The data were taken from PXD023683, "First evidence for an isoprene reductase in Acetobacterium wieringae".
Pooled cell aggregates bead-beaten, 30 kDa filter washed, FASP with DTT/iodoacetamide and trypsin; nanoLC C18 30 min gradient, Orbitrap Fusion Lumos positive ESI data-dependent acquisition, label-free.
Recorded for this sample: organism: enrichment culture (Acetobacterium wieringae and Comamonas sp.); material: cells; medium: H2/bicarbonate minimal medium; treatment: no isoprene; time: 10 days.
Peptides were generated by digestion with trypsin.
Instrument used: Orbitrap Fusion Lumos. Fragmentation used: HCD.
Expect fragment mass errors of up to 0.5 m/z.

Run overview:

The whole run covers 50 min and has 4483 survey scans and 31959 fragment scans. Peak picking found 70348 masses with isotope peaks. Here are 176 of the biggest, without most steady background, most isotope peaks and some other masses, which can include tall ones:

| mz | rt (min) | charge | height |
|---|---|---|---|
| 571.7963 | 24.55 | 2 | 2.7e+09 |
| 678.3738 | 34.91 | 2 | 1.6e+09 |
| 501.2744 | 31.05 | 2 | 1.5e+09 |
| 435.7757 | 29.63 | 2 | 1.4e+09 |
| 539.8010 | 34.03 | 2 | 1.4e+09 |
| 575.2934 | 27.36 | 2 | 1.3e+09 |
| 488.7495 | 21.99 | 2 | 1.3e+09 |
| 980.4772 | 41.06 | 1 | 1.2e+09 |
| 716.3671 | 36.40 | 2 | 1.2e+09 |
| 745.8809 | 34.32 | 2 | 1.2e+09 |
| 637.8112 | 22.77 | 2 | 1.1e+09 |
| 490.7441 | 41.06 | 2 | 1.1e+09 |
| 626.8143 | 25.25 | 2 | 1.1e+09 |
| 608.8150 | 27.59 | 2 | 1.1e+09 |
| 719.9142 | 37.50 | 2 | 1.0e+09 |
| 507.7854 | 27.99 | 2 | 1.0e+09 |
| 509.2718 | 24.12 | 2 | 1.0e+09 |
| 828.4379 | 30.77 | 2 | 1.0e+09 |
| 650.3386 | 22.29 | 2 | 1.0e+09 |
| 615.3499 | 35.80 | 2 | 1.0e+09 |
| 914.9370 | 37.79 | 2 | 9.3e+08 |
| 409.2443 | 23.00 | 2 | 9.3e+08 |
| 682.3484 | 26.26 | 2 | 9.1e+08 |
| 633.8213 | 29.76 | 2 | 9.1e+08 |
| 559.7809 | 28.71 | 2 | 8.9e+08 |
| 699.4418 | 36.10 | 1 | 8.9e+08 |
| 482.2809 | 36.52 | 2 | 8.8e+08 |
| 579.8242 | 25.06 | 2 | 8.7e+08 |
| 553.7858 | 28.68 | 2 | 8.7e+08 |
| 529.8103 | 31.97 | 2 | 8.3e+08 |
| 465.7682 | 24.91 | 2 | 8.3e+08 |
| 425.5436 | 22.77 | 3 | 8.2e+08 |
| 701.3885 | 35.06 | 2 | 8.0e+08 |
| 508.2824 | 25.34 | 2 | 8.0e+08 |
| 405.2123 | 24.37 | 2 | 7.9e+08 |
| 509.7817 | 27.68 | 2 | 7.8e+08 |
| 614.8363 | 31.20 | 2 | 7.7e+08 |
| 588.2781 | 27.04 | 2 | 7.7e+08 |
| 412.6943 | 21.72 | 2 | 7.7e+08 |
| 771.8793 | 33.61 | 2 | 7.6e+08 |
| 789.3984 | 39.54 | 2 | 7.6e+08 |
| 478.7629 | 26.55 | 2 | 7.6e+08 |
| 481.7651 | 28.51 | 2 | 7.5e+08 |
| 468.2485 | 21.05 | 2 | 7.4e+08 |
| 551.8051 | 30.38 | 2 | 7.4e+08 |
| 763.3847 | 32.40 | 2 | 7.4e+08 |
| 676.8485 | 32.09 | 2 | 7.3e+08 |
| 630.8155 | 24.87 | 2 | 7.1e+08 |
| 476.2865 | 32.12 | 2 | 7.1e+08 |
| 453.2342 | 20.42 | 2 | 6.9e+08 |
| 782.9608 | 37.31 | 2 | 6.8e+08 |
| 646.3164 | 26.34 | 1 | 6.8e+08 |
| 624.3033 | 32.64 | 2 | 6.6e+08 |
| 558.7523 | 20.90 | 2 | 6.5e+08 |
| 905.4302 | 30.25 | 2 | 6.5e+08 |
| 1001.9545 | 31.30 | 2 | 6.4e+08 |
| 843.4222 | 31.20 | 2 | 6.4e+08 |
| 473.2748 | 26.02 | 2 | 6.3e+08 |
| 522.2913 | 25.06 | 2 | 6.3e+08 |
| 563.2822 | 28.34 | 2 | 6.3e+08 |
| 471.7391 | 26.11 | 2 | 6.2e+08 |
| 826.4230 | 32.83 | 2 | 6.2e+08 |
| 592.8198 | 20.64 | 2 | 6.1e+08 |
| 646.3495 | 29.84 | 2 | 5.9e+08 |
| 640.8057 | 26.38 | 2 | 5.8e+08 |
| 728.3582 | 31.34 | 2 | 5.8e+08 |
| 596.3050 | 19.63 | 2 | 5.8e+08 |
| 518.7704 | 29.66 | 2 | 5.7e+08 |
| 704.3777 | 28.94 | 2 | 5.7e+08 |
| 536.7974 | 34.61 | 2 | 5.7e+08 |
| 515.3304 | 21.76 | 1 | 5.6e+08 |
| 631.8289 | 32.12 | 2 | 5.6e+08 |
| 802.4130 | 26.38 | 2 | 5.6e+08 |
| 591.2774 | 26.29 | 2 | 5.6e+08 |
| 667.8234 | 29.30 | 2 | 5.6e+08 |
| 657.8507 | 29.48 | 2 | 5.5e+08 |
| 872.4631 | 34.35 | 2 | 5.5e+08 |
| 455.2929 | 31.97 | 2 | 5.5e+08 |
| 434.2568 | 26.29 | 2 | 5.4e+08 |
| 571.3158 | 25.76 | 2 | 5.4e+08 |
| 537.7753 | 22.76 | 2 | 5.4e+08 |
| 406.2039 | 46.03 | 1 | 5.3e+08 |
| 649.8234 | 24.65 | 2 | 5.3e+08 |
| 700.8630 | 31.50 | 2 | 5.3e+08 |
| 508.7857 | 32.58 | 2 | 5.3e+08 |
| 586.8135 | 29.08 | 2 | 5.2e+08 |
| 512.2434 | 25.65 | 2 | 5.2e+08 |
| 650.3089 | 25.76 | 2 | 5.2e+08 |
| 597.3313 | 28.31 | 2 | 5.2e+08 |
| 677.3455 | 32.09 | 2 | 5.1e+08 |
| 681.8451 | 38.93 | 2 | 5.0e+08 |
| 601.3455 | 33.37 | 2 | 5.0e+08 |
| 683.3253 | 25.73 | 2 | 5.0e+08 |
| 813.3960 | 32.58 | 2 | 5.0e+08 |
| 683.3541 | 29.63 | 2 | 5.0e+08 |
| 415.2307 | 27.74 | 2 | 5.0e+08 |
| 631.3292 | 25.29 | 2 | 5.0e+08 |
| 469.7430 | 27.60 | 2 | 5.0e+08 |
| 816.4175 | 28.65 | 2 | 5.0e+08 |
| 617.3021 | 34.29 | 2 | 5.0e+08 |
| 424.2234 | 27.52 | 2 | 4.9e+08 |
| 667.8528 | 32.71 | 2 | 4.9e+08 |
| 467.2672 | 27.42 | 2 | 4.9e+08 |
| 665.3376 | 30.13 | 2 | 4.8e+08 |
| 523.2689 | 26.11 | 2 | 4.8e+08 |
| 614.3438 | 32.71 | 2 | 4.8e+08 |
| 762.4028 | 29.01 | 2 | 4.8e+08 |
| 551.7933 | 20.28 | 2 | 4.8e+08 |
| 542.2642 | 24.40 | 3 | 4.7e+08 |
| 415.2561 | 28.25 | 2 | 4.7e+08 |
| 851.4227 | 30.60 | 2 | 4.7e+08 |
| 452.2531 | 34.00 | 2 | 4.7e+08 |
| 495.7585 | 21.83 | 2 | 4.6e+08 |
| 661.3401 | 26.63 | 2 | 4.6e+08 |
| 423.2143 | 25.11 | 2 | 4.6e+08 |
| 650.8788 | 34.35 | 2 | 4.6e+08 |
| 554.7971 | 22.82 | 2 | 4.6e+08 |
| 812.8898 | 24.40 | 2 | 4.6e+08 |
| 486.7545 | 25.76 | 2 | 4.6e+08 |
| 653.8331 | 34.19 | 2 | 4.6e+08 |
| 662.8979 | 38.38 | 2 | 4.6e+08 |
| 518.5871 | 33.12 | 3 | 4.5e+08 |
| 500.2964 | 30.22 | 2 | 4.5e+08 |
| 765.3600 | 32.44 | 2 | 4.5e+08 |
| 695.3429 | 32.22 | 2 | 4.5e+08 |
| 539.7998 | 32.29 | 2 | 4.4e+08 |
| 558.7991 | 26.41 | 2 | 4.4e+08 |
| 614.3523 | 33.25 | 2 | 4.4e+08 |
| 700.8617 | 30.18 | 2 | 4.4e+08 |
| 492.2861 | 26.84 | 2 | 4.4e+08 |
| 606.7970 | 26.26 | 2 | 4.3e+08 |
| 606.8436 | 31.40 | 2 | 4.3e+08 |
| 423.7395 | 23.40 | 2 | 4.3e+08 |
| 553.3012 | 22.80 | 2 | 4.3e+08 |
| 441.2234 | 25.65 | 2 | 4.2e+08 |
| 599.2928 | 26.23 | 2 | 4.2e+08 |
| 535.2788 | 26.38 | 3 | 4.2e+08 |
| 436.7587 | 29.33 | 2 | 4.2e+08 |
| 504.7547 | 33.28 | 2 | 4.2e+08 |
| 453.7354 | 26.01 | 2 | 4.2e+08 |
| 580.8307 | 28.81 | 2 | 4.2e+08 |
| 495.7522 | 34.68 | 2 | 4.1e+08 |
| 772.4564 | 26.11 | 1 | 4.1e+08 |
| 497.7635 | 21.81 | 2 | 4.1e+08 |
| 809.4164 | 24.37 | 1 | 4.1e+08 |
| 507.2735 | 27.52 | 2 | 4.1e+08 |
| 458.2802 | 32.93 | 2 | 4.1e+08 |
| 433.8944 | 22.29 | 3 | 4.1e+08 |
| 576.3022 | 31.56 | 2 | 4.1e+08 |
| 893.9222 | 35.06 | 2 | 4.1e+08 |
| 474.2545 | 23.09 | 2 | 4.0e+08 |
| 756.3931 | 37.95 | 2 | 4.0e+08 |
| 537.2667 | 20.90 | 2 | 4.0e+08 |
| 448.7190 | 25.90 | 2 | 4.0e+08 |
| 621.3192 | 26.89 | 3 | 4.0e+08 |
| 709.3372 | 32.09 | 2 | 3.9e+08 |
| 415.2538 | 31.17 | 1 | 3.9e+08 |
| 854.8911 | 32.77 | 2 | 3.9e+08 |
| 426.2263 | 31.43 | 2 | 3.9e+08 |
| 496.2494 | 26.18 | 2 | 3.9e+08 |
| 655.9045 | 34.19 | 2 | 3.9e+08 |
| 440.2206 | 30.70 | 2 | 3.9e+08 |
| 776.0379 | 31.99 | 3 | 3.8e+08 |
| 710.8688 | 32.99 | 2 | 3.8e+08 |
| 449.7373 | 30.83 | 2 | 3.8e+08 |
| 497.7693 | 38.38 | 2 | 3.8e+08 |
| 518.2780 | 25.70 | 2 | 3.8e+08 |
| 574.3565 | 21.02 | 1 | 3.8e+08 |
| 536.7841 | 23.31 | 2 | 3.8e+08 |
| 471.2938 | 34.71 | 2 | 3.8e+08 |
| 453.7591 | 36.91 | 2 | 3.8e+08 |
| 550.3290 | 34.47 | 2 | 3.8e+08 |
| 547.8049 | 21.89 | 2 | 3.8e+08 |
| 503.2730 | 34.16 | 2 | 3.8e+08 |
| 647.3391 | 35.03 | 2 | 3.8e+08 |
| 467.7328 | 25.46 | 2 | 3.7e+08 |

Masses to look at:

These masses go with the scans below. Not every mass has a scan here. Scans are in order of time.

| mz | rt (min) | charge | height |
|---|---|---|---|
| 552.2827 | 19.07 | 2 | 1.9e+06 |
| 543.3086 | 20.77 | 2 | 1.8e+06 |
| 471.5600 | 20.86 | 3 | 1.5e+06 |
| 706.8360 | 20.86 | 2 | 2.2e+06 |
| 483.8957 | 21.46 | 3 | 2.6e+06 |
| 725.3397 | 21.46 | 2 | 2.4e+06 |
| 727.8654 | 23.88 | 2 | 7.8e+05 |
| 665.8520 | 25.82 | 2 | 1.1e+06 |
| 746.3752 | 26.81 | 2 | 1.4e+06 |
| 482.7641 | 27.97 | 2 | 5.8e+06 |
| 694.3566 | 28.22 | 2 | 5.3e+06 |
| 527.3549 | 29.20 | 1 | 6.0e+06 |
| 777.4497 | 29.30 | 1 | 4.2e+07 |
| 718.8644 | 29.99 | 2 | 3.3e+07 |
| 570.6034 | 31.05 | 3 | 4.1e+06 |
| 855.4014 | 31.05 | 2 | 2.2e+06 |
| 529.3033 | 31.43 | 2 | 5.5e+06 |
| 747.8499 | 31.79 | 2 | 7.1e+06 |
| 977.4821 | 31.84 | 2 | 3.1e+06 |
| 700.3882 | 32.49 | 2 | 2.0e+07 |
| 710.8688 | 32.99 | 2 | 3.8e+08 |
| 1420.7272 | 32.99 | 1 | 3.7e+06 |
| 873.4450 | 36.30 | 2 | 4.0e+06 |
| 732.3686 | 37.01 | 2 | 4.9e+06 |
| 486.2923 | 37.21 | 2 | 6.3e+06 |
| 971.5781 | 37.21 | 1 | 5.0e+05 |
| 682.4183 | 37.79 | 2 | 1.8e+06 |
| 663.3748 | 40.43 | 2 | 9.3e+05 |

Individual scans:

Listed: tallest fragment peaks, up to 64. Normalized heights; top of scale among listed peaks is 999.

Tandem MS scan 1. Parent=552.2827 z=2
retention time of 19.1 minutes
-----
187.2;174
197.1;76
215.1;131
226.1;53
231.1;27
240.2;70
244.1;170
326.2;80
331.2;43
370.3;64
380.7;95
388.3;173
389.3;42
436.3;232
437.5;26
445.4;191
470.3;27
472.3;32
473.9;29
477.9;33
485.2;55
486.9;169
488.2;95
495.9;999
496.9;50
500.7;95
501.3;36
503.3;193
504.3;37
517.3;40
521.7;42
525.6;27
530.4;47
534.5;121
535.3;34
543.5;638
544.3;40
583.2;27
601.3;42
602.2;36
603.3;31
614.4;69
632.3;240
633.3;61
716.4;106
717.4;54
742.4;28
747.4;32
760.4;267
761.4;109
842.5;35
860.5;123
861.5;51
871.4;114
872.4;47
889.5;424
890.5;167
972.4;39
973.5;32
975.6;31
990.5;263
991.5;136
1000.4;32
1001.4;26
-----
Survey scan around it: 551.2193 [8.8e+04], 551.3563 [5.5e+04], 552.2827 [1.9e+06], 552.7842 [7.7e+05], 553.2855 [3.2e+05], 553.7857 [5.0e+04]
Fragment matches: 244.1 -> y2, 331.2 -> y3, 388.3 -> y4, 503.3 -> y5, 632.3 -> y6, 760.4 -> y7, 380.7 -> y7++, 889.5 -> y8, 445.4 -> y8++, 990.5 -> y9, 495.9 -> y9++, 215.1 -> b2, 472.3 -> b4, 601.3 -> b5, 716.4 -> b6, 860.5 -> b8, 226.1 -> y2-H2O, 370.3 -> y4-H2O, 614.4 -> y6-H2O, 742.4 -> y7-H2O, 871.4 -> y8-H2O, 436.3 -> y8-H2O++, 972.4 -> y9-H2O, 486.9 -> y9-H2O++, 197.1 -> b2-H2O, 326.2 -> b3-H2O, 842.5 -> b8-H2O, 187.2 -> a2, 543.5 -> prec-H2O++, 389.3 -> y4 13C, 504.3 -> y5 13C, 633.3 -> y6 13C, 717.4 -> b6 13C, 761.4 -> y7 13C, 861.5 -> b8 13C, 890.5 -> y8 13C, 991.5 -> y9 13C
Best hit: ITEKEDGSPK (very high, 99%)

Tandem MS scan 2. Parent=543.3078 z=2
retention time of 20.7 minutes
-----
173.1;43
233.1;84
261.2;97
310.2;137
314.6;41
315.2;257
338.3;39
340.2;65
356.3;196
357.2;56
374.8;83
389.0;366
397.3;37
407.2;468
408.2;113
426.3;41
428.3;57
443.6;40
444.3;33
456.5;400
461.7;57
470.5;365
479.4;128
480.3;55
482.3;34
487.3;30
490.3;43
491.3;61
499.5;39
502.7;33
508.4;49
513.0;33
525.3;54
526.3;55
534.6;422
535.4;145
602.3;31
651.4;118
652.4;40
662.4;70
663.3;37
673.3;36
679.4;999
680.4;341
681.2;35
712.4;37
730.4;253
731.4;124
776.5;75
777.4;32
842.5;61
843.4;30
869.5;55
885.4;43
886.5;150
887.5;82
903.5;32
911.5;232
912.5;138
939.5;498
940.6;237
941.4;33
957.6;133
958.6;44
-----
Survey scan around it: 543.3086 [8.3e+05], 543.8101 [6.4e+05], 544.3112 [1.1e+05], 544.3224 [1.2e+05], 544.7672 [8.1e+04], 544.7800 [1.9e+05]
Fragment matches: 310.2 -> y2, 407.2 -> y3, 730.4 -> y6, 886.5 -> y7, 356.3 -> b3, 679.4 -> b6, 776.5 -> b7, 389.0 -> b7++, 939.5 -> b8, 470.5 -> b8++, 712.4 -> y6-H2O, 869.5 -> y7-NH3, 338.3 -> b3-H2O, 662.4 -> b6-NH3, 911.5 -> a8, 534.6 -> prec-H2O++, 357.2 -> b3 13C, 408.2 -> y3 13C, 663.3 -> b6-NH3 13C, 680.4 -> b6 13C, 731.4 -> y6 13C, 777.4 -> b7 13C, 887.5 -> y7 13C, 940.6 -> b8 13C
Best hit: AKRPPEPYK (high, 95%)

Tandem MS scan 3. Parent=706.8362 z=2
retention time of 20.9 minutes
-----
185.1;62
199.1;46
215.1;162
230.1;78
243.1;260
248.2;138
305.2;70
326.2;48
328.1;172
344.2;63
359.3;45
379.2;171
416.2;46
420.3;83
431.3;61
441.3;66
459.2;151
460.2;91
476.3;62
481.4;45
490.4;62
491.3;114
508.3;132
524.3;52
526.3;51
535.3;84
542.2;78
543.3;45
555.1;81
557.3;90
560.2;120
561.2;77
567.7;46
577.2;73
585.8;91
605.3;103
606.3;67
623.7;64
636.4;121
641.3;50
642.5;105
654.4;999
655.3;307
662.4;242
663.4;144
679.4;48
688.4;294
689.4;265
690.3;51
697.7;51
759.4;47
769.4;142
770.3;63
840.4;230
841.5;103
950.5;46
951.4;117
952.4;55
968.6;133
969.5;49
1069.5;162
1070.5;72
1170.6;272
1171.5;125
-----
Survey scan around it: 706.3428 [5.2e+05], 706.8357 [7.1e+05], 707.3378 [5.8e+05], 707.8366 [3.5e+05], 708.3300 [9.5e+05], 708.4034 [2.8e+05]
Fragment matches: 248.2 -> y2, 305.2 -> y3, 420.3 -> y4, 557.3 -> y5, 654.4 -> y6, 769.4 -> y7, 840.4 -> y8, 968.6 -> y9, 1069.5 -> y10, 535.3 -> y10++, 1170.6 -> y11, 585.8 -> y11++, 243.1 -> b2, 344.2 -> b3, 759.4 -> b7, 230.1 -> y2-H2O, 636.4 -> y6-H2O, 950.5 -> y9-H2O, 951.4 -> y9-NH3, 326.2 -> b3-H2O, 215.1 -> a2, 655.3 -> y6 13C, 770.3 -> y7 13C, 841.5 -> y8 13C, 952.4 -> y9-NH3 13C, 969.5 -> y9 13C, 1070.5 -> y10 13C, 1171.5 -> y11 13C
Best hit: IETTQADPHDGTK (very high, 99%)

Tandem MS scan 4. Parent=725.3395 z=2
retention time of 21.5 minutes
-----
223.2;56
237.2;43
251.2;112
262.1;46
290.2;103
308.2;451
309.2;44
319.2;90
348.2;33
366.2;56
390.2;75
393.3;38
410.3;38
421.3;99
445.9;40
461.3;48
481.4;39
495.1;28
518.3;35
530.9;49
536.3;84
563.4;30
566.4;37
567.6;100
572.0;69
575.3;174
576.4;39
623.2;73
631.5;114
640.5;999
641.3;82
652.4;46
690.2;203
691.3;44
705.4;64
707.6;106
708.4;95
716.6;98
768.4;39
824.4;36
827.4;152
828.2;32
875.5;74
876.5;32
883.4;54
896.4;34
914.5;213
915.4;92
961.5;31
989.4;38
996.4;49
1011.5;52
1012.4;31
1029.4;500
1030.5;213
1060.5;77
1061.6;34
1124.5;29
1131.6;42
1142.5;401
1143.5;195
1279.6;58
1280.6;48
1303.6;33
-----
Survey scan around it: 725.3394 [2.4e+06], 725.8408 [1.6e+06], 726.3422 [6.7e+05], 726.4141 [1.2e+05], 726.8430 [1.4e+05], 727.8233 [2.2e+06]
Fragment matches: 262.1 -> y2, 319.2 -> y3, 390.2 -> y4, 461.3 -> y5, 575.3 -> y7, 827.4 -> y9, 914.5 -> y10, 1029.4 -> y11, 1142.5 -> y12, 1279.6 -> y13, 640.5 -> y13++, 308.2 -> b3, 421.3 -> b4, 536.3 -> b5, 623.2 -> b6, 875.5 -> b8, 989.4 -> b10, 1060.5 -> b11, 1131.6 -> b12, 1303.6 -> b14, 896.4 -> y10-H2O, 1011.5 -> y11-H2O, 1124.5 -> y12-H2O, 631.5 -> y13-H2O++, 290.2 -> b3-H2O, 393.3 -> a4, 961.5 -> a10, 690.2 -> y14++ or y8, 716.6 -> prec-H2O++, 576.4 -> y7 13C, 828.2 -> y9 13C, 876.5 -> b8 13C, 1030.5 -> y11 13C, 1061.6 -> b11 13C, 1143.5 -> y12 13C, 1280.6 -> y13 13C
Best hit: AVHLDSHN(+0.98)GGAAGDK (very high, 99%)

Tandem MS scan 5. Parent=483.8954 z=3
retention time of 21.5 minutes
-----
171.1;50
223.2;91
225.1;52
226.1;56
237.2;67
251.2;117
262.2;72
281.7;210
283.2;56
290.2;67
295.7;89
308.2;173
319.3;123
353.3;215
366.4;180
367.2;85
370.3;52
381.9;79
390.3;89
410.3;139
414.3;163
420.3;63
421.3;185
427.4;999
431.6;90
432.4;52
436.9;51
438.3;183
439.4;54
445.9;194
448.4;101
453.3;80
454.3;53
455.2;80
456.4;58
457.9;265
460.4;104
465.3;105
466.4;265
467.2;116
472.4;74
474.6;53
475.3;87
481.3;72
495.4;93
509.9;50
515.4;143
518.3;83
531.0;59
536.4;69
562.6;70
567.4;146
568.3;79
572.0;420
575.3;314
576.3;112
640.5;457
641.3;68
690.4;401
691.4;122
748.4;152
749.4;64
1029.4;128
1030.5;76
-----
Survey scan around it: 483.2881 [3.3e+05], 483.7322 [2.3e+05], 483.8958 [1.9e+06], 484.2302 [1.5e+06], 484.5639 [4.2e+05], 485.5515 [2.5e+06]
Same neutral mass as scan 4, in a different charge state and at about the same time. Recurring here: scan 4's b4, b5, y2, y3, y4, y7, y11 and y13++.
Fragment matches: 262.2 -> y2, 319.3 -> y3, 390.3 -> y4, 518.3 -> y6, 575.3 -> y7, 690.4 -> y8, 414.3 -> y9++, 1029.4 -> y11, 515.4 -> y11++, 572.0 -> y12++, 640.5 -> y13++, 427.4 -> y13+++, 460.4 -> y14+++, 171.1 -> b2, 308.2 -> b3, 421.3 -> b4, 536.4 -> b5, 438.3 -> b8++, 495.4 -> b10++, 531.0 -> b11++, 290.2 -> b3-H2O, 457.9 -> y10++ or b9-H2O++, 576.3 -> y7 13C, 691.4 -> y8 13C, 1030.5 -> y11 13C
Best hit: AVHLDSHN(+0.98)GGAAGDK (very high, 99%)

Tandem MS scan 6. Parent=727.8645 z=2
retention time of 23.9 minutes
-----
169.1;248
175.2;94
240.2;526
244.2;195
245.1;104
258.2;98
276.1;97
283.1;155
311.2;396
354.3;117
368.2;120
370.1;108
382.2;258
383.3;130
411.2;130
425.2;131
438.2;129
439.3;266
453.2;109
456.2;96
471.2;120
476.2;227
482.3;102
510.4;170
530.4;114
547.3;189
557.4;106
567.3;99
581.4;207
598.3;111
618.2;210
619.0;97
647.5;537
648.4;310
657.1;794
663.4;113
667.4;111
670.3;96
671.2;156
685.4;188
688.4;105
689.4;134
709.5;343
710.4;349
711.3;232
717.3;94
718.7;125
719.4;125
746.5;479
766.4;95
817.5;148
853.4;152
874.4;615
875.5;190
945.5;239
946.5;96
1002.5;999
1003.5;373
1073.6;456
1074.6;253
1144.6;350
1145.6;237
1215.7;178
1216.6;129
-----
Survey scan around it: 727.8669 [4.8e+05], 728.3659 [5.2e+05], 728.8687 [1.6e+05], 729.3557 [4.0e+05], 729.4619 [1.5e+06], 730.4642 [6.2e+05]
Fragment matches: 276.1 -> y2, 476.2 -> y4, 547.3 -> y5, 618.2 -> y6, 689.4 -> y7, 746.5 -> y8, 817.5 -> y9, 874.4 -> y10, 945.5 -> y11, 1002.5 -> y12, 1073.6 -> y13, 1144.6 -> y14, 1215.7 -> y15, 657.1 -> y16++, 240.2 -> b3, 311.2 -> b4, 382.2 -> b5, 453.2 -> b6, 510.4 -> b7, 581.4 -> b8, 709.5 -> b10, 766.4 -> b11, 258.2 -> y2-H2O, 283.1 -> a4, 354.3 -> a5, 425.2 -> a6, 482.3 -> a7, 619.0 -> y6 13C, 875.5 -> y10 13C, 946.5 -> y11 13C, 1003.5 -> y12 13C, 1074.6 -> y13 13C, 1145.6 -> y14 13C, 1216.6 -> y15 13C
Best hit: AAPAAAGAGAGAAAAEEK (very high, 99%)

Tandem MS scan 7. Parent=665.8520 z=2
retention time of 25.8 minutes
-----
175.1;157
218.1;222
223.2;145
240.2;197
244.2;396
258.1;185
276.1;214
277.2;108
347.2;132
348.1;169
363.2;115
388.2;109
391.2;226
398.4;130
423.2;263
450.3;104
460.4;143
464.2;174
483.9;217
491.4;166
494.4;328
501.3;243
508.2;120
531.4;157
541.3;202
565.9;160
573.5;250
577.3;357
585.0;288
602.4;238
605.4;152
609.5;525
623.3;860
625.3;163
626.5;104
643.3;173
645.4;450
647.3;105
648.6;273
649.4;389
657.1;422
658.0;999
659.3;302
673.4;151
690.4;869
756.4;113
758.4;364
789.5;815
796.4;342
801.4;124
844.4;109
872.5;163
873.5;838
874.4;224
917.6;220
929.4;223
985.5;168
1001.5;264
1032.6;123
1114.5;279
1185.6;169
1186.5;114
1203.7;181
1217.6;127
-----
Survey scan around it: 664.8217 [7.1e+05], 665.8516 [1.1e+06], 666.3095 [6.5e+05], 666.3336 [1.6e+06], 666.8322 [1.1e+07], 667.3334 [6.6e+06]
Fragment matches: 175.1 -> y1, 388.2 -> y3, 645.4 -> y5, 758.4 -> y6, 873.5 -> y7, 1001.5 -> y8, 501.3 -> y8++, 565.9 -> y9++, 1217.6 -> y10, 609.5 -> y10++, 796.4 -> b7-H2O, 657.1 -> prec-H2O++, 874.4 -> y7 13C
Best hit: LSEKDIQEVNR (very high, 99%)

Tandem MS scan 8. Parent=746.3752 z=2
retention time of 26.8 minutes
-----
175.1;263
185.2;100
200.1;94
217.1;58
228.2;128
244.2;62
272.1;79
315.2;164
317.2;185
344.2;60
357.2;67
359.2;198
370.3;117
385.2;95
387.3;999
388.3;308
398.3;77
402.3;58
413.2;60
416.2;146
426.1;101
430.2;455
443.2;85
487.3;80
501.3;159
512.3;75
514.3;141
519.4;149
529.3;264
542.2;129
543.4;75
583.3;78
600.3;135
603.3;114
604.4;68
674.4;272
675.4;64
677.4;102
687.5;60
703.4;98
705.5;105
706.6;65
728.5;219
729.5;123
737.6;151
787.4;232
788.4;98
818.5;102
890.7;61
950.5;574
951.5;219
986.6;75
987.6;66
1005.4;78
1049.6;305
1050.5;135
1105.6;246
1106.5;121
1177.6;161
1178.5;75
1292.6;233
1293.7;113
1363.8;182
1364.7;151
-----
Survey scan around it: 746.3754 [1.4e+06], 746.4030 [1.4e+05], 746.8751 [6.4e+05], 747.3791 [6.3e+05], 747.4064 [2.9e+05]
Fragment matches: 175.1 -> y1, 387.3 -> y3, 603.3 -> y5, 674.4 -> y6, 787.4 -> y7, 950.5 -> y8, 1049.6 -> y9, 1177.6 -> y10, 1292.6 -> y11, 1363.8 -> y12, 200.1 -> b2, 315.2 -> b3, 443.2 -> b4, 542.2 -> b5, 705.5 -> b6, 818.5 -> b7, 1105.6 -> b10, 272.1 -> y2-H2O, 370.3 -> y3-NH3, 426.1 -> b4-NH3, 687.5 -> b6-H2O, 514.3 -> a5, 677.4 -> a6, 737.6 -> prec-H2O++, 388.3 -> y3 13C, 675.4 -> y6 13C, 788.4 -> y7 13C, 951.5 -> y8 13C, 1050.5 -> y9 13C, 1106.5 -> b10 13C, 1178.5 -> y10 13C, 1293.7 -> y11 13C, 1364.7 -> y12 13C
Best hit: KADQVYLATDPDR (very high, 99%)

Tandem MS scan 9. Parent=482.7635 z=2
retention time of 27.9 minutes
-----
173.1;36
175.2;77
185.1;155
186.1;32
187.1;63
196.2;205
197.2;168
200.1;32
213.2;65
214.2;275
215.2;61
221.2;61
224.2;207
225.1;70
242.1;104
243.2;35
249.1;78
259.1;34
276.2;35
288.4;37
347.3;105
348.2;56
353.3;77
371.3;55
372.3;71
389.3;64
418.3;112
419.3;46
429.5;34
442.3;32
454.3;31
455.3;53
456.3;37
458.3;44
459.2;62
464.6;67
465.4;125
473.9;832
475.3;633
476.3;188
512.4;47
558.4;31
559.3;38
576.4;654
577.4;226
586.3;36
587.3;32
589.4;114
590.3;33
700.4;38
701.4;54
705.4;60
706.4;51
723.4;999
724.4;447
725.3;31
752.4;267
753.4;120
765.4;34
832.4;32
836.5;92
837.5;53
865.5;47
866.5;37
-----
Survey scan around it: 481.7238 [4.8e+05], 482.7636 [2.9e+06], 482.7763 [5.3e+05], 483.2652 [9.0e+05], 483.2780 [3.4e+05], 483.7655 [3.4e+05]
Fragment matches: 175.2 -> y1, 276.2 -> y2, 347.3 -> y3, 418.3 -> y4, 475.3 -> y5, 576.4 -> y6, 723.4 -> y7, 836.5 -> y8, 242.1 -> b2, 389.3 -> b3, 458.3 -> y5-NH3, 558.4 -> y6-H2O, 559.3 -> y6-NH3, 705.4 -> y7-H2O, 224.2 -> b2-H2O, 371.3 -> b3-H2O, 372.3 -> b3-NH3, 214.2 -> a2, 473.9 -> prec-H2O++, 476.3 -> y5 13C, 577.4 -> y6 13C, 724.4 -> y7 13C, 837.5 -> y8 13C
Best hit: QLFTGAATR (very high, 99%)

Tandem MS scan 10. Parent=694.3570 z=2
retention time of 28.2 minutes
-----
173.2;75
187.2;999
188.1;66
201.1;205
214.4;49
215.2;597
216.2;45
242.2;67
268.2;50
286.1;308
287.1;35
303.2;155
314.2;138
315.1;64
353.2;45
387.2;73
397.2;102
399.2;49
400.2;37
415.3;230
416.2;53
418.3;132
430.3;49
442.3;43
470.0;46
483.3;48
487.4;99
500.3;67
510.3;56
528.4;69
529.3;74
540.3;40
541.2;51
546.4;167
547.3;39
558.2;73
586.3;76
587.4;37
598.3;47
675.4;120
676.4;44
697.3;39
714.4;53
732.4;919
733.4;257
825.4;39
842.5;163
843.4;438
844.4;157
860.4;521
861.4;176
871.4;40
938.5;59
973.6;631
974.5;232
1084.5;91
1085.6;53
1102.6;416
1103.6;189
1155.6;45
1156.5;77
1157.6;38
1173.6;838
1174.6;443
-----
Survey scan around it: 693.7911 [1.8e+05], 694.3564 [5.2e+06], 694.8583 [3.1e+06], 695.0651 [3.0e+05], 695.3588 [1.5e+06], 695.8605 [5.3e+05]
Fragment matches: 303.2 -> y3, 418.3 -> y4, 546.4 -> y5, 675.4 -> y6, 732.4 -> y7, 860.4 -> y8, 973.6 -> y9, 487.4 -> y9++, 1102.6 -> y10, 1173.6 -> y11, 215.2 -> b2, 286.1 -> b3, 415.3 -> b4, 842.5 -> b8, 529.3 -> y5-NH3, 714.4 -> y7-H2O, 843.4 -> y8-NH3, 1084.5 -> y10-H2O, 1155.6 -> y11-H2O, 1156.5 -> y11-NH3, 268.2 -> b3-H2O, 397.2 -> b4-H2O, 510.3 -> b5-H2O, 825.4 -> b8-NH3, 187.2 -> a2, 387.2 -> a4, 500.3 -> a5, 416.2 -> b4 13C, 547.3 -> y5 13C, 676.4 -> y6 13C, 733.4 -> y7 13C, 844.4 -> y8-NH3 13C, 861.4 -> y8 13C, 974.5 -> y9 13C, 1103.6 -> y10 13C, 1157.6 -> y11-NH3 13C, 1174.6 -> y11 13C
Best hit: TLAELQGEQDGVK (very high, 99%)

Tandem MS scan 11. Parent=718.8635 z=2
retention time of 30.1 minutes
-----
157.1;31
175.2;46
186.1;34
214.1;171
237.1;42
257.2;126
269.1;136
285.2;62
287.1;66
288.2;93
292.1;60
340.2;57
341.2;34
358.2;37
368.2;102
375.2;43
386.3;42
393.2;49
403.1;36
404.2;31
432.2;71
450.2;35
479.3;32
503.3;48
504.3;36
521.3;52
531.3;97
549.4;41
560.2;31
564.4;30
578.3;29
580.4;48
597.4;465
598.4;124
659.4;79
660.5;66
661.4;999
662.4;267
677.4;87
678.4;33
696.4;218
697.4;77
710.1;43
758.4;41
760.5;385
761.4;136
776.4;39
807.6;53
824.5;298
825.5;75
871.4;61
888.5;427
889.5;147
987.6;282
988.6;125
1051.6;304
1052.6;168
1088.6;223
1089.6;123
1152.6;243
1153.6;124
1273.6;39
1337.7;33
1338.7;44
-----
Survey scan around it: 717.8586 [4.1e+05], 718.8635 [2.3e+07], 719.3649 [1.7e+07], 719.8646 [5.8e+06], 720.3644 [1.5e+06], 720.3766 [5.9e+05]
Fragment matches: 175.2 -> y1, 288.2 -> y2, 564.4 -> y4, 661.4 -> y5, 760.5 -> y6, 888.5 -> y7, 1051.6 -> y8, 1152.6 -> y9, 1337.7 -> y12, 214.1 -> b3, 285.2 -> b4, 386.3 -> b5, 549.4 -> b6, 677.4 -> b7, 776.4 -> b8, 871.4 -> y7-NH3, 368.2 -> b5-H2O, 531.3 -> b6-H2O, 659.4 -> b7-H2O, 758.4 -> b8-H2O, 186.1 -> a3, 257.2 -> a4, 358.2 -> a5, 521.3 -> a6, 662.4 -> y5 13C, 678.4 -> b7 13C, 761.4 -> y6 13C, 889.5 -> y7 13C, 1052.6 -> y8 13C, 1153.6 -> y9 13C
Best hit: VGGATYQVPM(+15.99)EIR (very high, 99%)

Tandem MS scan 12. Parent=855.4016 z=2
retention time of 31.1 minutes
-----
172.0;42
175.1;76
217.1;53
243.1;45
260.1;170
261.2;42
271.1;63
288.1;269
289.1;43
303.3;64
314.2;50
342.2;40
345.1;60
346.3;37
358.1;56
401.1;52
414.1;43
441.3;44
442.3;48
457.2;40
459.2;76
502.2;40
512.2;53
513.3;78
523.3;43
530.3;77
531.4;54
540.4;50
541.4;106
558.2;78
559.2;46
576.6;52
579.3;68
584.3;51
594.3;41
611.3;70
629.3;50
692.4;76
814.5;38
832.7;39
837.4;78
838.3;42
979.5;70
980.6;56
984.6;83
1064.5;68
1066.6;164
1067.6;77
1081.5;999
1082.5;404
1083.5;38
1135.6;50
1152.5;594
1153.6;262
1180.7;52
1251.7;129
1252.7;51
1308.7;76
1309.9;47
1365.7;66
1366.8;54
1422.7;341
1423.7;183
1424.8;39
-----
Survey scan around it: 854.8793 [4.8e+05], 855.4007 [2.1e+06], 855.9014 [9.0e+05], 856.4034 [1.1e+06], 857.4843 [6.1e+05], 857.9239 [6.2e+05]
Fragment matches: 175.1 -> y1, 303.3 -> y2, 692.4 -> y5, 984.6 -> y7, 1081.5 -> y8, 1152.5 -> y9, 1251.7 -> y10, 1365.7 -> y11, 1422.7 -> y12, 288.1 -> b2, 345.1 -> b3, 459.2 -> b4, 558.2 -> b5, 629.3 -> b6, 1064.5 -> y8-NH3, 1135.6 -> y9-NH3, 441.3 -> b4-H2O, 442.3 -> b4-NH3, 540.4 -> b5-H2O, 611.3 -> b6-H2O, 260.1 -> a2, 530.3 -> a5, 541.4 -> y8++ or b5-NH3, 1082.5 -> y8 13C, 1153.6 -> y9 13C, 1252.7 -> y10 13C, 1366.8 -> y11 13C, 1423.7 -> y12 13C
Best hit: TWGNVAPYEEMEKR (very high, 99%)

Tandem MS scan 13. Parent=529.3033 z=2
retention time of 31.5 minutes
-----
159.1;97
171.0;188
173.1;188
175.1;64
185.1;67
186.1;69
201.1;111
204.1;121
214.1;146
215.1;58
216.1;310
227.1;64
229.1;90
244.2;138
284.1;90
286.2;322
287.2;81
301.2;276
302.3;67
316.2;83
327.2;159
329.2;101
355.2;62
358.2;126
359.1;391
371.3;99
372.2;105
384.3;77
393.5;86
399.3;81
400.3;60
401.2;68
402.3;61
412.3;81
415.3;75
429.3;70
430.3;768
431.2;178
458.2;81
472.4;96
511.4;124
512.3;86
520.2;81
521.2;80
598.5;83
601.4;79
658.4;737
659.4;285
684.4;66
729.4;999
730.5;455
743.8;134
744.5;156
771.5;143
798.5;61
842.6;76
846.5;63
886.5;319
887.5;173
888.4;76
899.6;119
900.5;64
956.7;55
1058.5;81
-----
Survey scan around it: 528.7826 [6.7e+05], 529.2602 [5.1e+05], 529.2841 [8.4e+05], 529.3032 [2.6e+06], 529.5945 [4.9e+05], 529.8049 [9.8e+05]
Fragment matches: 175.1 -> y1, 359.1 -> y3, 472.4 -> y4, 601.4 -> y5, 658.4 -> y6, 729.4 -> y7, 842.6 -> y8, 899.6 -> y9, 956.7 -> y10, 159.1 -> b2, 216.1 -> b3, 329.2 -> b4, 229.1 -> y2-NH3, 372.2 -> a5, 429.3 -> a6, 301.2 -> a4 or y5++, 520.2 -> prec-H2O++, 659.4 -> y6 13C, 730.5 -> y7 13C, 900.5 -> y9 13C
Best hit: TGGIAGEIIAR (very high, 99%)

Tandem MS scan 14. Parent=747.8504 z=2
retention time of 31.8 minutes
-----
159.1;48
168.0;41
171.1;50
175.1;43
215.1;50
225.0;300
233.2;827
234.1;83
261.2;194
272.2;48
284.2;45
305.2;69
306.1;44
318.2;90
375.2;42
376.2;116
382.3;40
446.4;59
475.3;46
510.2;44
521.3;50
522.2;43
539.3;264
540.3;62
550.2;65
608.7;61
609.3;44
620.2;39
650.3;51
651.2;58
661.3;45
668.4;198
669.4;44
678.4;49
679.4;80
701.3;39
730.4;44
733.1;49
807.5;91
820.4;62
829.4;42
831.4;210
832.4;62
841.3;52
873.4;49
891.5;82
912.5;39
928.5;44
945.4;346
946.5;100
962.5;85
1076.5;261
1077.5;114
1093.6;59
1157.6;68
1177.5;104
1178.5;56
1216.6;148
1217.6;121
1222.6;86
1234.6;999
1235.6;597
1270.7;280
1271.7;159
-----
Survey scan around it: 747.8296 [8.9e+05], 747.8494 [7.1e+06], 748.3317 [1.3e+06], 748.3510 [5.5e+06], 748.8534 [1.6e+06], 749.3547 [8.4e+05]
Fragment matches: 305.2 -> y3, 376.2 -> y4, 539.3 -> y5, 668.4 -> y6, 831.4 -> y7, 945.4 -> y8, 1076.5 -> y9, 1177.5 -> y10, 1234.6 -> y11, 261.2 -> b2, 318.2 -> b3, 550.2 -> b5, 521.3 -> y5-H2O, 650.3 -> y6-H2O, 651.2 -> y6-NH3, 1216.6 -> y11-H2O, 233.2 -> a2, 540.3 -> y5 13C, 669.4 -> y6 13C, 832.4 -> y7 13C, 946.5 -> y8 13C, 1077.5 -> y9 13C, 1178.5 -> y10 13C, 1217.6 -> y11-H2O 13C, 1235.6 -> y11 13C
Best hit: FIGTMNYEYAGTK (very high, 99%)

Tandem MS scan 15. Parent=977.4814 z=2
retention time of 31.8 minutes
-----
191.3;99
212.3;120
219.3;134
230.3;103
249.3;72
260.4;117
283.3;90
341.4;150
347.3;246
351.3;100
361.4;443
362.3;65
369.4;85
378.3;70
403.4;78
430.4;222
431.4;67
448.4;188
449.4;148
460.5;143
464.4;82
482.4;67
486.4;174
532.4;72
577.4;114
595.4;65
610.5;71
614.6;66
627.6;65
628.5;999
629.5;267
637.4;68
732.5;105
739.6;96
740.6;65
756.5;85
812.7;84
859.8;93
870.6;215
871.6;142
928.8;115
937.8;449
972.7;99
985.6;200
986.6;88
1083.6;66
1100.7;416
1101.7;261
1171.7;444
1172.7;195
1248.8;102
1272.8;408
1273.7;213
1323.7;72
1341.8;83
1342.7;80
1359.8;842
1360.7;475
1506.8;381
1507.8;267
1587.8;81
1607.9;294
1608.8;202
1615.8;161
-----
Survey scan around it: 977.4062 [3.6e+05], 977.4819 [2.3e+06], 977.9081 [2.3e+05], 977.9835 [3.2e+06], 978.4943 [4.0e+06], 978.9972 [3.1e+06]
Fragment matches: 260.4 -> y2, 361.4 -> y3, 460.5 -> y4, 628.5 -> y6, 756.5 -> y7, 870.6 -> y8, 985.6 -> y9, 1100.7 -> y10, 1171.7 -> y11, 1272.8 -> y12, 1359.8 -> y13, 1506.8 -> y14, 1607.9 -> y15, 219.3 -> b2, 347.3 -> b3, 448.4 -> b4, 595.4 -> b5, 610.5 -> y6-H2O, 739.6 -> y7-NH3, 1083.6 -> y10-NH3, 1341.8 -> y13-H2O, 859.8 -> y16-H2O++, 430.4 -> b4-H2O, 191.3 -> a2, 577.4 -> b5-H2O or y11-H2O++, 362.3 -> y3 13C, 629.5 -> y6 13C, 871.6 -> y8 13C, 986.6 -> y9 13C, 1101.7 -> y10 13C, 1172.7 -> y11 13C, 1273.7 -> y12 13C, 1360.7 -> y13 13C, 1507.8 -> y14 13C, 1608.8 -> y15 13C
Best hit: FAQTFSTADDNQPAVTIK (very high, 99%)

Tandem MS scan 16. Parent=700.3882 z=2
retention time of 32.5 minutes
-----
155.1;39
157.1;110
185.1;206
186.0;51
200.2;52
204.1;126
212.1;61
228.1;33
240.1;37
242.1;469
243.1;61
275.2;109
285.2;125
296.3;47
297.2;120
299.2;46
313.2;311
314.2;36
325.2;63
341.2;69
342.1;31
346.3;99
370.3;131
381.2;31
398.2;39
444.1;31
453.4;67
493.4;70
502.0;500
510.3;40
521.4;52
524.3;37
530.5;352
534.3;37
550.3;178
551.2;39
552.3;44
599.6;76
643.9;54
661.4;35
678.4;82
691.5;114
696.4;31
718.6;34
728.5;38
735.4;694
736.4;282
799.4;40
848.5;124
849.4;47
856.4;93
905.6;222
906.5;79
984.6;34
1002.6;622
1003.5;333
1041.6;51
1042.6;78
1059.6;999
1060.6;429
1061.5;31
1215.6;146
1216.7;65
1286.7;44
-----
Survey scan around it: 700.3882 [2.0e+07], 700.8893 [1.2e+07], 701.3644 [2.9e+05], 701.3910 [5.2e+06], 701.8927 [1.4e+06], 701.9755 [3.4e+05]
Fragment matches: 204.1 -> y2, 275.2 -> y3, 346.3 -> y4, 493.4 -> y5, 550.3 -> y6, 678.4 -> y7, 735.4 -> y8, 848.5 -> y9, 905.6 -> y10, 453.4 -> y10++, 1002.6 -> y11, 502.0 -> y11++, 1059.6 -> y12, 530.5 -> y12++, 1215.6 -> y14, 1286.7 -> y15, 643.9 -> y15++, 185.1 -> b2, 242.1 -> b3, 341.2 -> b4, 398.2 -> b5, 552.3 -> b7, 661.4 -> y7-NH3, 984.6 -> y11-H2O, 1041.6 -> y12-H2O, 1042.6 -> y12-NH3, 381.2 -> b5-NH3, 534.3 -> b7-H2O, 157.1 -> a2, 313.2 -> a4, 370.3 -> a5, 524.3 -> a7, 691.5 -> prec-H2O++, 551.2 -> y6 13C, 736.4 -> y8 13C, 849.4 -> y9 13C, 906.5 -> y10 13C, 1003.5 -> y11 13C, 1060.6 -> y12 13C, 1216.7 -> y14 13C
Best hit: IAGVGPGIGQGFAAGK (very high, 99%)

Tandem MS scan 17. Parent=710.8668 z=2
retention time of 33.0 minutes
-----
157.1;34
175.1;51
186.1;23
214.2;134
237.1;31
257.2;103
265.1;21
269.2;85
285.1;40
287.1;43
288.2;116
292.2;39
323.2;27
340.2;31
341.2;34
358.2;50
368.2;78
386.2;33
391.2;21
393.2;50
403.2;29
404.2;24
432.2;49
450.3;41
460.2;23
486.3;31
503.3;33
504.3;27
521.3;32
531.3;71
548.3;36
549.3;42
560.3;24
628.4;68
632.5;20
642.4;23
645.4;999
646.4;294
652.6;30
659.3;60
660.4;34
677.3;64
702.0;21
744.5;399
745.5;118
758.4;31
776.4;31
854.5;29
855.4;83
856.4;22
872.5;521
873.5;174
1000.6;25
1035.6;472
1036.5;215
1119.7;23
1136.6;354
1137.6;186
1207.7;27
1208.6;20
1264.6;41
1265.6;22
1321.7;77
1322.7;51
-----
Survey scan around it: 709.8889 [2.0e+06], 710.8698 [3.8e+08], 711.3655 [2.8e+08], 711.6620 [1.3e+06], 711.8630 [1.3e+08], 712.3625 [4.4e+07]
Compared with scan 11, the neutral mass is about 15.99 Da lighter. Shared peaks include scan 11's b3, b4, b5, b6, b7, b8, y1 and y2. Shifted by that mass: that scan's y4 to 548.3, y5 to 645.4, y6 to 744.5, y7 to 872.5, y8 to 1035.6.
Fragment matches: 175.1 -> y1, 288.2 -> y2, 548.3 -> y4, 645.4 -> y5, 744.5 -> y6, 872.5 -> y7, 1035.6 -> y8, 1136.6 -> y9, 1207.7 -> y10, 1264.6 -> y11, 1321.7 -> y12, 214.2 -> b3, 285.1 -> b4, 386.2 -> b5, 549.3 -> b6, 677.3 -> b7, 776.4 -> b8, 873.5 -> b9, 628.4 -> y5-NH3, 854.5 -> y7-H2O, 1119.7 -> y9-NH3, 368.2 -> b5-H2O, 659.3 -> b7-H2O, 758.4 -> b8-H2O, 186.1 -> a3, 257.2 -> a4, 358.2 -> a5, 521.3 -> a6, 855.4 -> b9-H2O or y7-NH3, 702.0 -> prec-H2O++, 646.4 -> y5 13C, 745.5 -> y6 13C, 1036.5 -> y8 13C, 1137.6 -> y9 13C, 1208.6 -> y10 13C, 1265.6 -> y11 13C, 1322.7 -> y12 13C
Best hit: VGGATYQVPMEIR (very high, 99%)

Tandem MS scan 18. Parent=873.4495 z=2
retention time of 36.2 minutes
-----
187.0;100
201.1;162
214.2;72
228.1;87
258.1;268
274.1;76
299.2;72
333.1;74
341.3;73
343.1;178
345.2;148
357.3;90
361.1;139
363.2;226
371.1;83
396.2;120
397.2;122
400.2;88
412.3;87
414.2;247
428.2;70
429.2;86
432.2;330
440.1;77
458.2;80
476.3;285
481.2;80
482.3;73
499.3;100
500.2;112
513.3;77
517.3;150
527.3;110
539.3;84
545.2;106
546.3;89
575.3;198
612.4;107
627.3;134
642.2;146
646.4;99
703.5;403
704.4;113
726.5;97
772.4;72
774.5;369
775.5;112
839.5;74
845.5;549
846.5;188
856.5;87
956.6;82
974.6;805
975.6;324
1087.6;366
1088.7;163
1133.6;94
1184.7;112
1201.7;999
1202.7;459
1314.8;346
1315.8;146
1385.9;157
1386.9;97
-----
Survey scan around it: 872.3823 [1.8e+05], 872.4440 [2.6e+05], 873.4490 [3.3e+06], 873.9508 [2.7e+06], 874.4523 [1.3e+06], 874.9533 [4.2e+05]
Fragment matches: 363.2 -> y3, 476.3 -> y4, 575.3 -> y5, 646.4 -> y6, 703.5 -> y7, 774.5 -> y8, 845.5 -> y9, 974.6 -> y10, 1087.6 -> y11, 1201.7 -> y12, 1314.8 -> y13, 1385.9 -> y14, 361.1 -> b4, 432.2 -> b5, 545.2 -> b6, 772.4 -> b8, 258.1 -> y2-H2O, 345.2 -> y3-H2O, 458.2 -> y4-H2O, 956.6 -> y10-H2O, 214.2 -> b3-H2O, 343.1 -> b4-H2O, 414.2 -> b5-H2O, 527.3 -> b6-H2O, 642.2 -> b7-NH3, 333.1 -> a4, 517.3 -> a6, 704.4 -> y7 13C, 775.5 -> y8 13C, 846.5 -> y9 13C, 975.6 -> y10 13C, 1088.7 -> y11 13C, 1202.7 -> y12 13C, 1315.8 -> y13 13C, 1386.9 -> y14 13C
Best hit: SSGEAINLEAAGAVLSEK (very high, 99%)

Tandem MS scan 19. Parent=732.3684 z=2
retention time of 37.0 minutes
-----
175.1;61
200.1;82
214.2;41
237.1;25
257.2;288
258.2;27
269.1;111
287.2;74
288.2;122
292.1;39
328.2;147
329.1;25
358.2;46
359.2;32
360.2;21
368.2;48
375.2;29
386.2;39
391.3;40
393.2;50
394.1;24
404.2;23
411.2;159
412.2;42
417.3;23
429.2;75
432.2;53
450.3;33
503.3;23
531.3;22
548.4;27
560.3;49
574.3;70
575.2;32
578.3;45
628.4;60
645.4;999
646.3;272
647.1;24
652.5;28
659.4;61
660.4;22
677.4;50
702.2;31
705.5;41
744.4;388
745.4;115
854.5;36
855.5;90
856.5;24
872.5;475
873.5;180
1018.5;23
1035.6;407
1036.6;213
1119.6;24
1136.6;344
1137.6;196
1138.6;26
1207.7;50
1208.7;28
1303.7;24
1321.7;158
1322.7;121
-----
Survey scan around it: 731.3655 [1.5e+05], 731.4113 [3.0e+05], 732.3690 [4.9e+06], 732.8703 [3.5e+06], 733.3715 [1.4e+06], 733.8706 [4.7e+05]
Compared with scan 17, this peptide measures about 43.00 Da heavier. The peaks in common include scan 17's y4, y5, y6, y7, y8, y9, y10 and y12. Shifted by that mass: that scan's b3 to 257.2, b4 to 328.2, b5 to 429.2.
Fragment matches: 175.1 -> y1, 288.2 -> y2, 417.3 -> y3, 548.4 -> y4, 645.4 -> y5, 744.4 -> y6, 872.5 -> y7, 1035.6 -> y8, 1136.6 -> y9, 1207.7 -> y10, 1321.7 -> y12, 200.1 -> b2, 257.2 -> b3, 328.2 -> b4, 429.2 -> b5, 531.3 -> y4-NH3, 628.4 -> y5-NH3, 854.5 -> y7-H2O, 855.5 -> y7-NH3, 1018.5 -> y8-NH3, 1119.6 -> y9-NH3, 1303.7 -> y12-H2O, 411.2 -> b5-H2O, 574.3 -> b6-H2O, 575.2 -> b6-H2O 13C, 646.3 -> y5 13C, 745.4 -> y6 13C, 856.5 -> y7-NH3 13C, 873.5 -> y7 13C, 1036.6 -> y8 13C, 1137.6 -> y9 13C, 1208.7 -> y10 13C, 1322.7 -> y12 13C
Best hit: (+43.01)-VGGATYQVPMEIR (high, 90%)

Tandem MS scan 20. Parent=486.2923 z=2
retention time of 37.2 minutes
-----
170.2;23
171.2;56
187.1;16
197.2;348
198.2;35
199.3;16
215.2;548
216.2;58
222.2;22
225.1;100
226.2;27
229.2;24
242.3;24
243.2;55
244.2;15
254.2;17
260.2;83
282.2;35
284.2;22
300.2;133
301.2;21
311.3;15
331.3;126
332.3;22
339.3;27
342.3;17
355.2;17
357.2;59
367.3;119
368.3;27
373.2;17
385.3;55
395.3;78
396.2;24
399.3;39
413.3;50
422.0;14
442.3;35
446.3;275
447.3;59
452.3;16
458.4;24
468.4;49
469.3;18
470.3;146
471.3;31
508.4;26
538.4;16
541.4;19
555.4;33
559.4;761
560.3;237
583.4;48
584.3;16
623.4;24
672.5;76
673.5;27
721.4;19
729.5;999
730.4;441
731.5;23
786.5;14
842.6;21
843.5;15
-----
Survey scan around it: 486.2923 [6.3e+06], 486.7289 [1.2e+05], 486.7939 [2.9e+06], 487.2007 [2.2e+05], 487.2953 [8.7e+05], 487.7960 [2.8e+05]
Fragment matches: 260.2 -> y2, 331.3 -> y3, 446.3 -> y4, 559.4 -> y5, 672.5 -> y6, 729.5 -> y7, 842.6 -> y8, 300.2 -> b3, 413.3 -> b4, 242.3 -> y2-H2O, 225.1 -> b2-H2O, 282.2 -> b3-H2O, 395.3 -> b4-H2O, 508.4 -> b5-H2O, 623.4 -> b6-H2O, 215.2 -> a2, 385.3 -> a4, 396.2 -> b4-H2O 13C, 447.3 -> y4 13C, 560.3 -> y5 13C, 673.5 -> y6 13C, 730.4 -> y7 13C, 843.5 -> y8 13C
Best hit: EIGLLDAIK (very high, 99%)

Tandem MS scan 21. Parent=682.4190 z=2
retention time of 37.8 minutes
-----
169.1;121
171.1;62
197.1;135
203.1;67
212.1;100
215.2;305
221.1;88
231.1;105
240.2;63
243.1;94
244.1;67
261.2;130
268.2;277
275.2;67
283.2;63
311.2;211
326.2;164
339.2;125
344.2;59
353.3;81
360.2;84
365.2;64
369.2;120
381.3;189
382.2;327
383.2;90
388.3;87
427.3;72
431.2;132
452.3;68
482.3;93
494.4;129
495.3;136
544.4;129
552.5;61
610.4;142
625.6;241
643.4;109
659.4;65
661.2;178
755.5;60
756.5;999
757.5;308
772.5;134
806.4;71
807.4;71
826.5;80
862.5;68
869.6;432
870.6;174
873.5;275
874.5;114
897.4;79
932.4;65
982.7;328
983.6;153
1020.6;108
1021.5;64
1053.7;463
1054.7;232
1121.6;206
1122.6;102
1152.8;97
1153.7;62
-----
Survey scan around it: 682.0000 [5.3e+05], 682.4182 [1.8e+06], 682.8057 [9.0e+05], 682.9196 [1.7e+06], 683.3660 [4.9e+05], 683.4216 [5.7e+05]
Fragment matches: 275.2 -> y2, 388.3 -> y3, 659.4 -> y6, 756.5 -> y7, 869.6 -> y8, 982.7 -> y9, 1053.7 -> y10, 1152.8 -> y11, 625.6 -> y12++, 212.1 -> b2, 311.2 -> b3, 382.2 -> b4, 495.3 -> b5, 365.2 -> b4-NH3, 283.2 -> a3, 383.2 -> b4 13C, 757.5 -> y7 13C, 870.6 -> y8 13C, 983.6 -> y9 13C, 1054.7 -> y10 13C, 1153.7 -> y11 13C
Best hit: (+43.01)-APVAILPGVDIKK (high, 85%) or another sequence or form (very low, 15%)

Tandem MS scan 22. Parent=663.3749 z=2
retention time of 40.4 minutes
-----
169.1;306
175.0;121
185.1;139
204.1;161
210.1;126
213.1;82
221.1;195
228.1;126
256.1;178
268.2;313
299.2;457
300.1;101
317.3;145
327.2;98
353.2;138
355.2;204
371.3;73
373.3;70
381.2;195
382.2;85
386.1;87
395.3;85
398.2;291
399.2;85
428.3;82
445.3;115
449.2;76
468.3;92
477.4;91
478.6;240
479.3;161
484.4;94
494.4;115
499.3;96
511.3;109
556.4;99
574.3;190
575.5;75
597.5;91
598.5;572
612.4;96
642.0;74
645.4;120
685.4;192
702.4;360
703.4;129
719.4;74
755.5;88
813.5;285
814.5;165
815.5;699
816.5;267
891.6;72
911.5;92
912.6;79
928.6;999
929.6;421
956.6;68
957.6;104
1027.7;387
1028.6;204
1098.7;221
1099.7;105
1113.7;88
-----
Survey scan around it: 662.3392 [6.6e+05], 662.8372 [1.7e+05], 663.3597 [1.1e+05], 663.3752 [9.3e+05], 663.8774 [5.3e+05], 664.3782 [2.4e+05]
Fragment matches: 204.1 -> y2, 317.3 -> y3, 445.3 -> y4, 574.3 -> y5, 702.4 -> y6, 815.5 -> y7, 928.6 -> y8, 1027.7 -> y9, 1098.7 -> y10, 598.5 -> y11++, 228.1 -> b2, 299.2 -> b3, 398.2 -> b4, 511.3 -> b5, 685.4 -> y6-NH3, 210.1 -> b2-H2O, 399.2 -> b4 13C, 575.5 -> y5 13C, 703.4 -> y6 13C, 816.5 -> y7 13C, 929.6 -> y8 13C, 1028.6 -> y9 13C, 1099.7 -> y10 13C
Best hit: (+43.01)-SPAVLLQEQLGK (high, 85%) or another sequence or form (very low, 15%)

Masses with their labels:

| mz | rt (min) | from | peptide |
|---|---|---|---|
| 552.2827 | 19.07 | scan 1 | ITEKEDGSPK |
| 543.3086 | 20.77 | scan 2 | AKRPPEPYK |
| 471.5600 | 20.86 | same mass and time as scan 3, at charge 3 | IETTQADPHDGTK |
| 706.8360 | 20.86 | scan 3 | IETTQADPHDGTK |
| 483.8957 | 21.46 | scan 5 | AVHLDSHN(+0.98)GGAAGDK |
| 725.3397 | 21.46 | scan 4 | AVHLDSHN(+0.98)GGAAGDK |
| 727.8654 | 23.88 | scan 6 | AAPAAAGAGAGAAAAEEK |
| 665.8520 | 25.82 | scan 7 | LSEKDIQEVNR |
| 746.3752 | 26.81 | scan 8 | KADQVYLATDPDR |
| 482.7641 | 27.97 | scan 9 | QLFTGAATR |
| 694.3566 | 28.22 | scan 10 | TLAELQGEQDGVK |
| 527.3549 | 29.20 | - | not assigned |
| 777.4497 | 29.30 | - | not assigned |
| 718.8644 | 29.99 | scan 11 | VGGATYQVPM(+15.99)EIR |
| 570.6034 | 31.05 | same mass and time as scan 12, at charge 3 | TWGNVAPYEEMEKR |
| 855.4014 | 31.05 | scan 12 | TWGNVAPYEEMEKR |
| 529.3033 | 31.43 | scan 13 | TGGIAGEIIAR |
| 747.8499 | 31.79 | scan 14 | FIGTMNYEYAGTK |
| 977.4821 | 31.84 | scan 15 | FAQTFSTADDNQPAVTIK |
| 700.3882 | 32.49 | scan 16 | IAGVGPGIGQGFAAGK |
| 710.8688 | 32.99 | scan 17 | VGGATYQVPMEIR |
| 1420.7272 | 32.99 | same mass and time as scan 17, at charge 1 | VGGATYQVPMEIR |
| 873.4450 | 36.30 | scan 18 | SSGEAINLEAAGAVLSEK |
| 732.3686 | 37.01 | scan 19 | (+43.01)-VGGATYQVPMEIR |
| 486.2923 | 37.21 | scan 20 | EIGLLDAIK |
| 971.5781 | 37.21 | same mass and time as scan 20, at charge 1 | EIGLLDAIK |
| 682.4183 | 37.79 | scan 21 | (+43.01)-APVAILPGVDIKK |
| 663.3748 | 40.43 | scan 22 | (+43.01)-SPAVLLQEQLGK |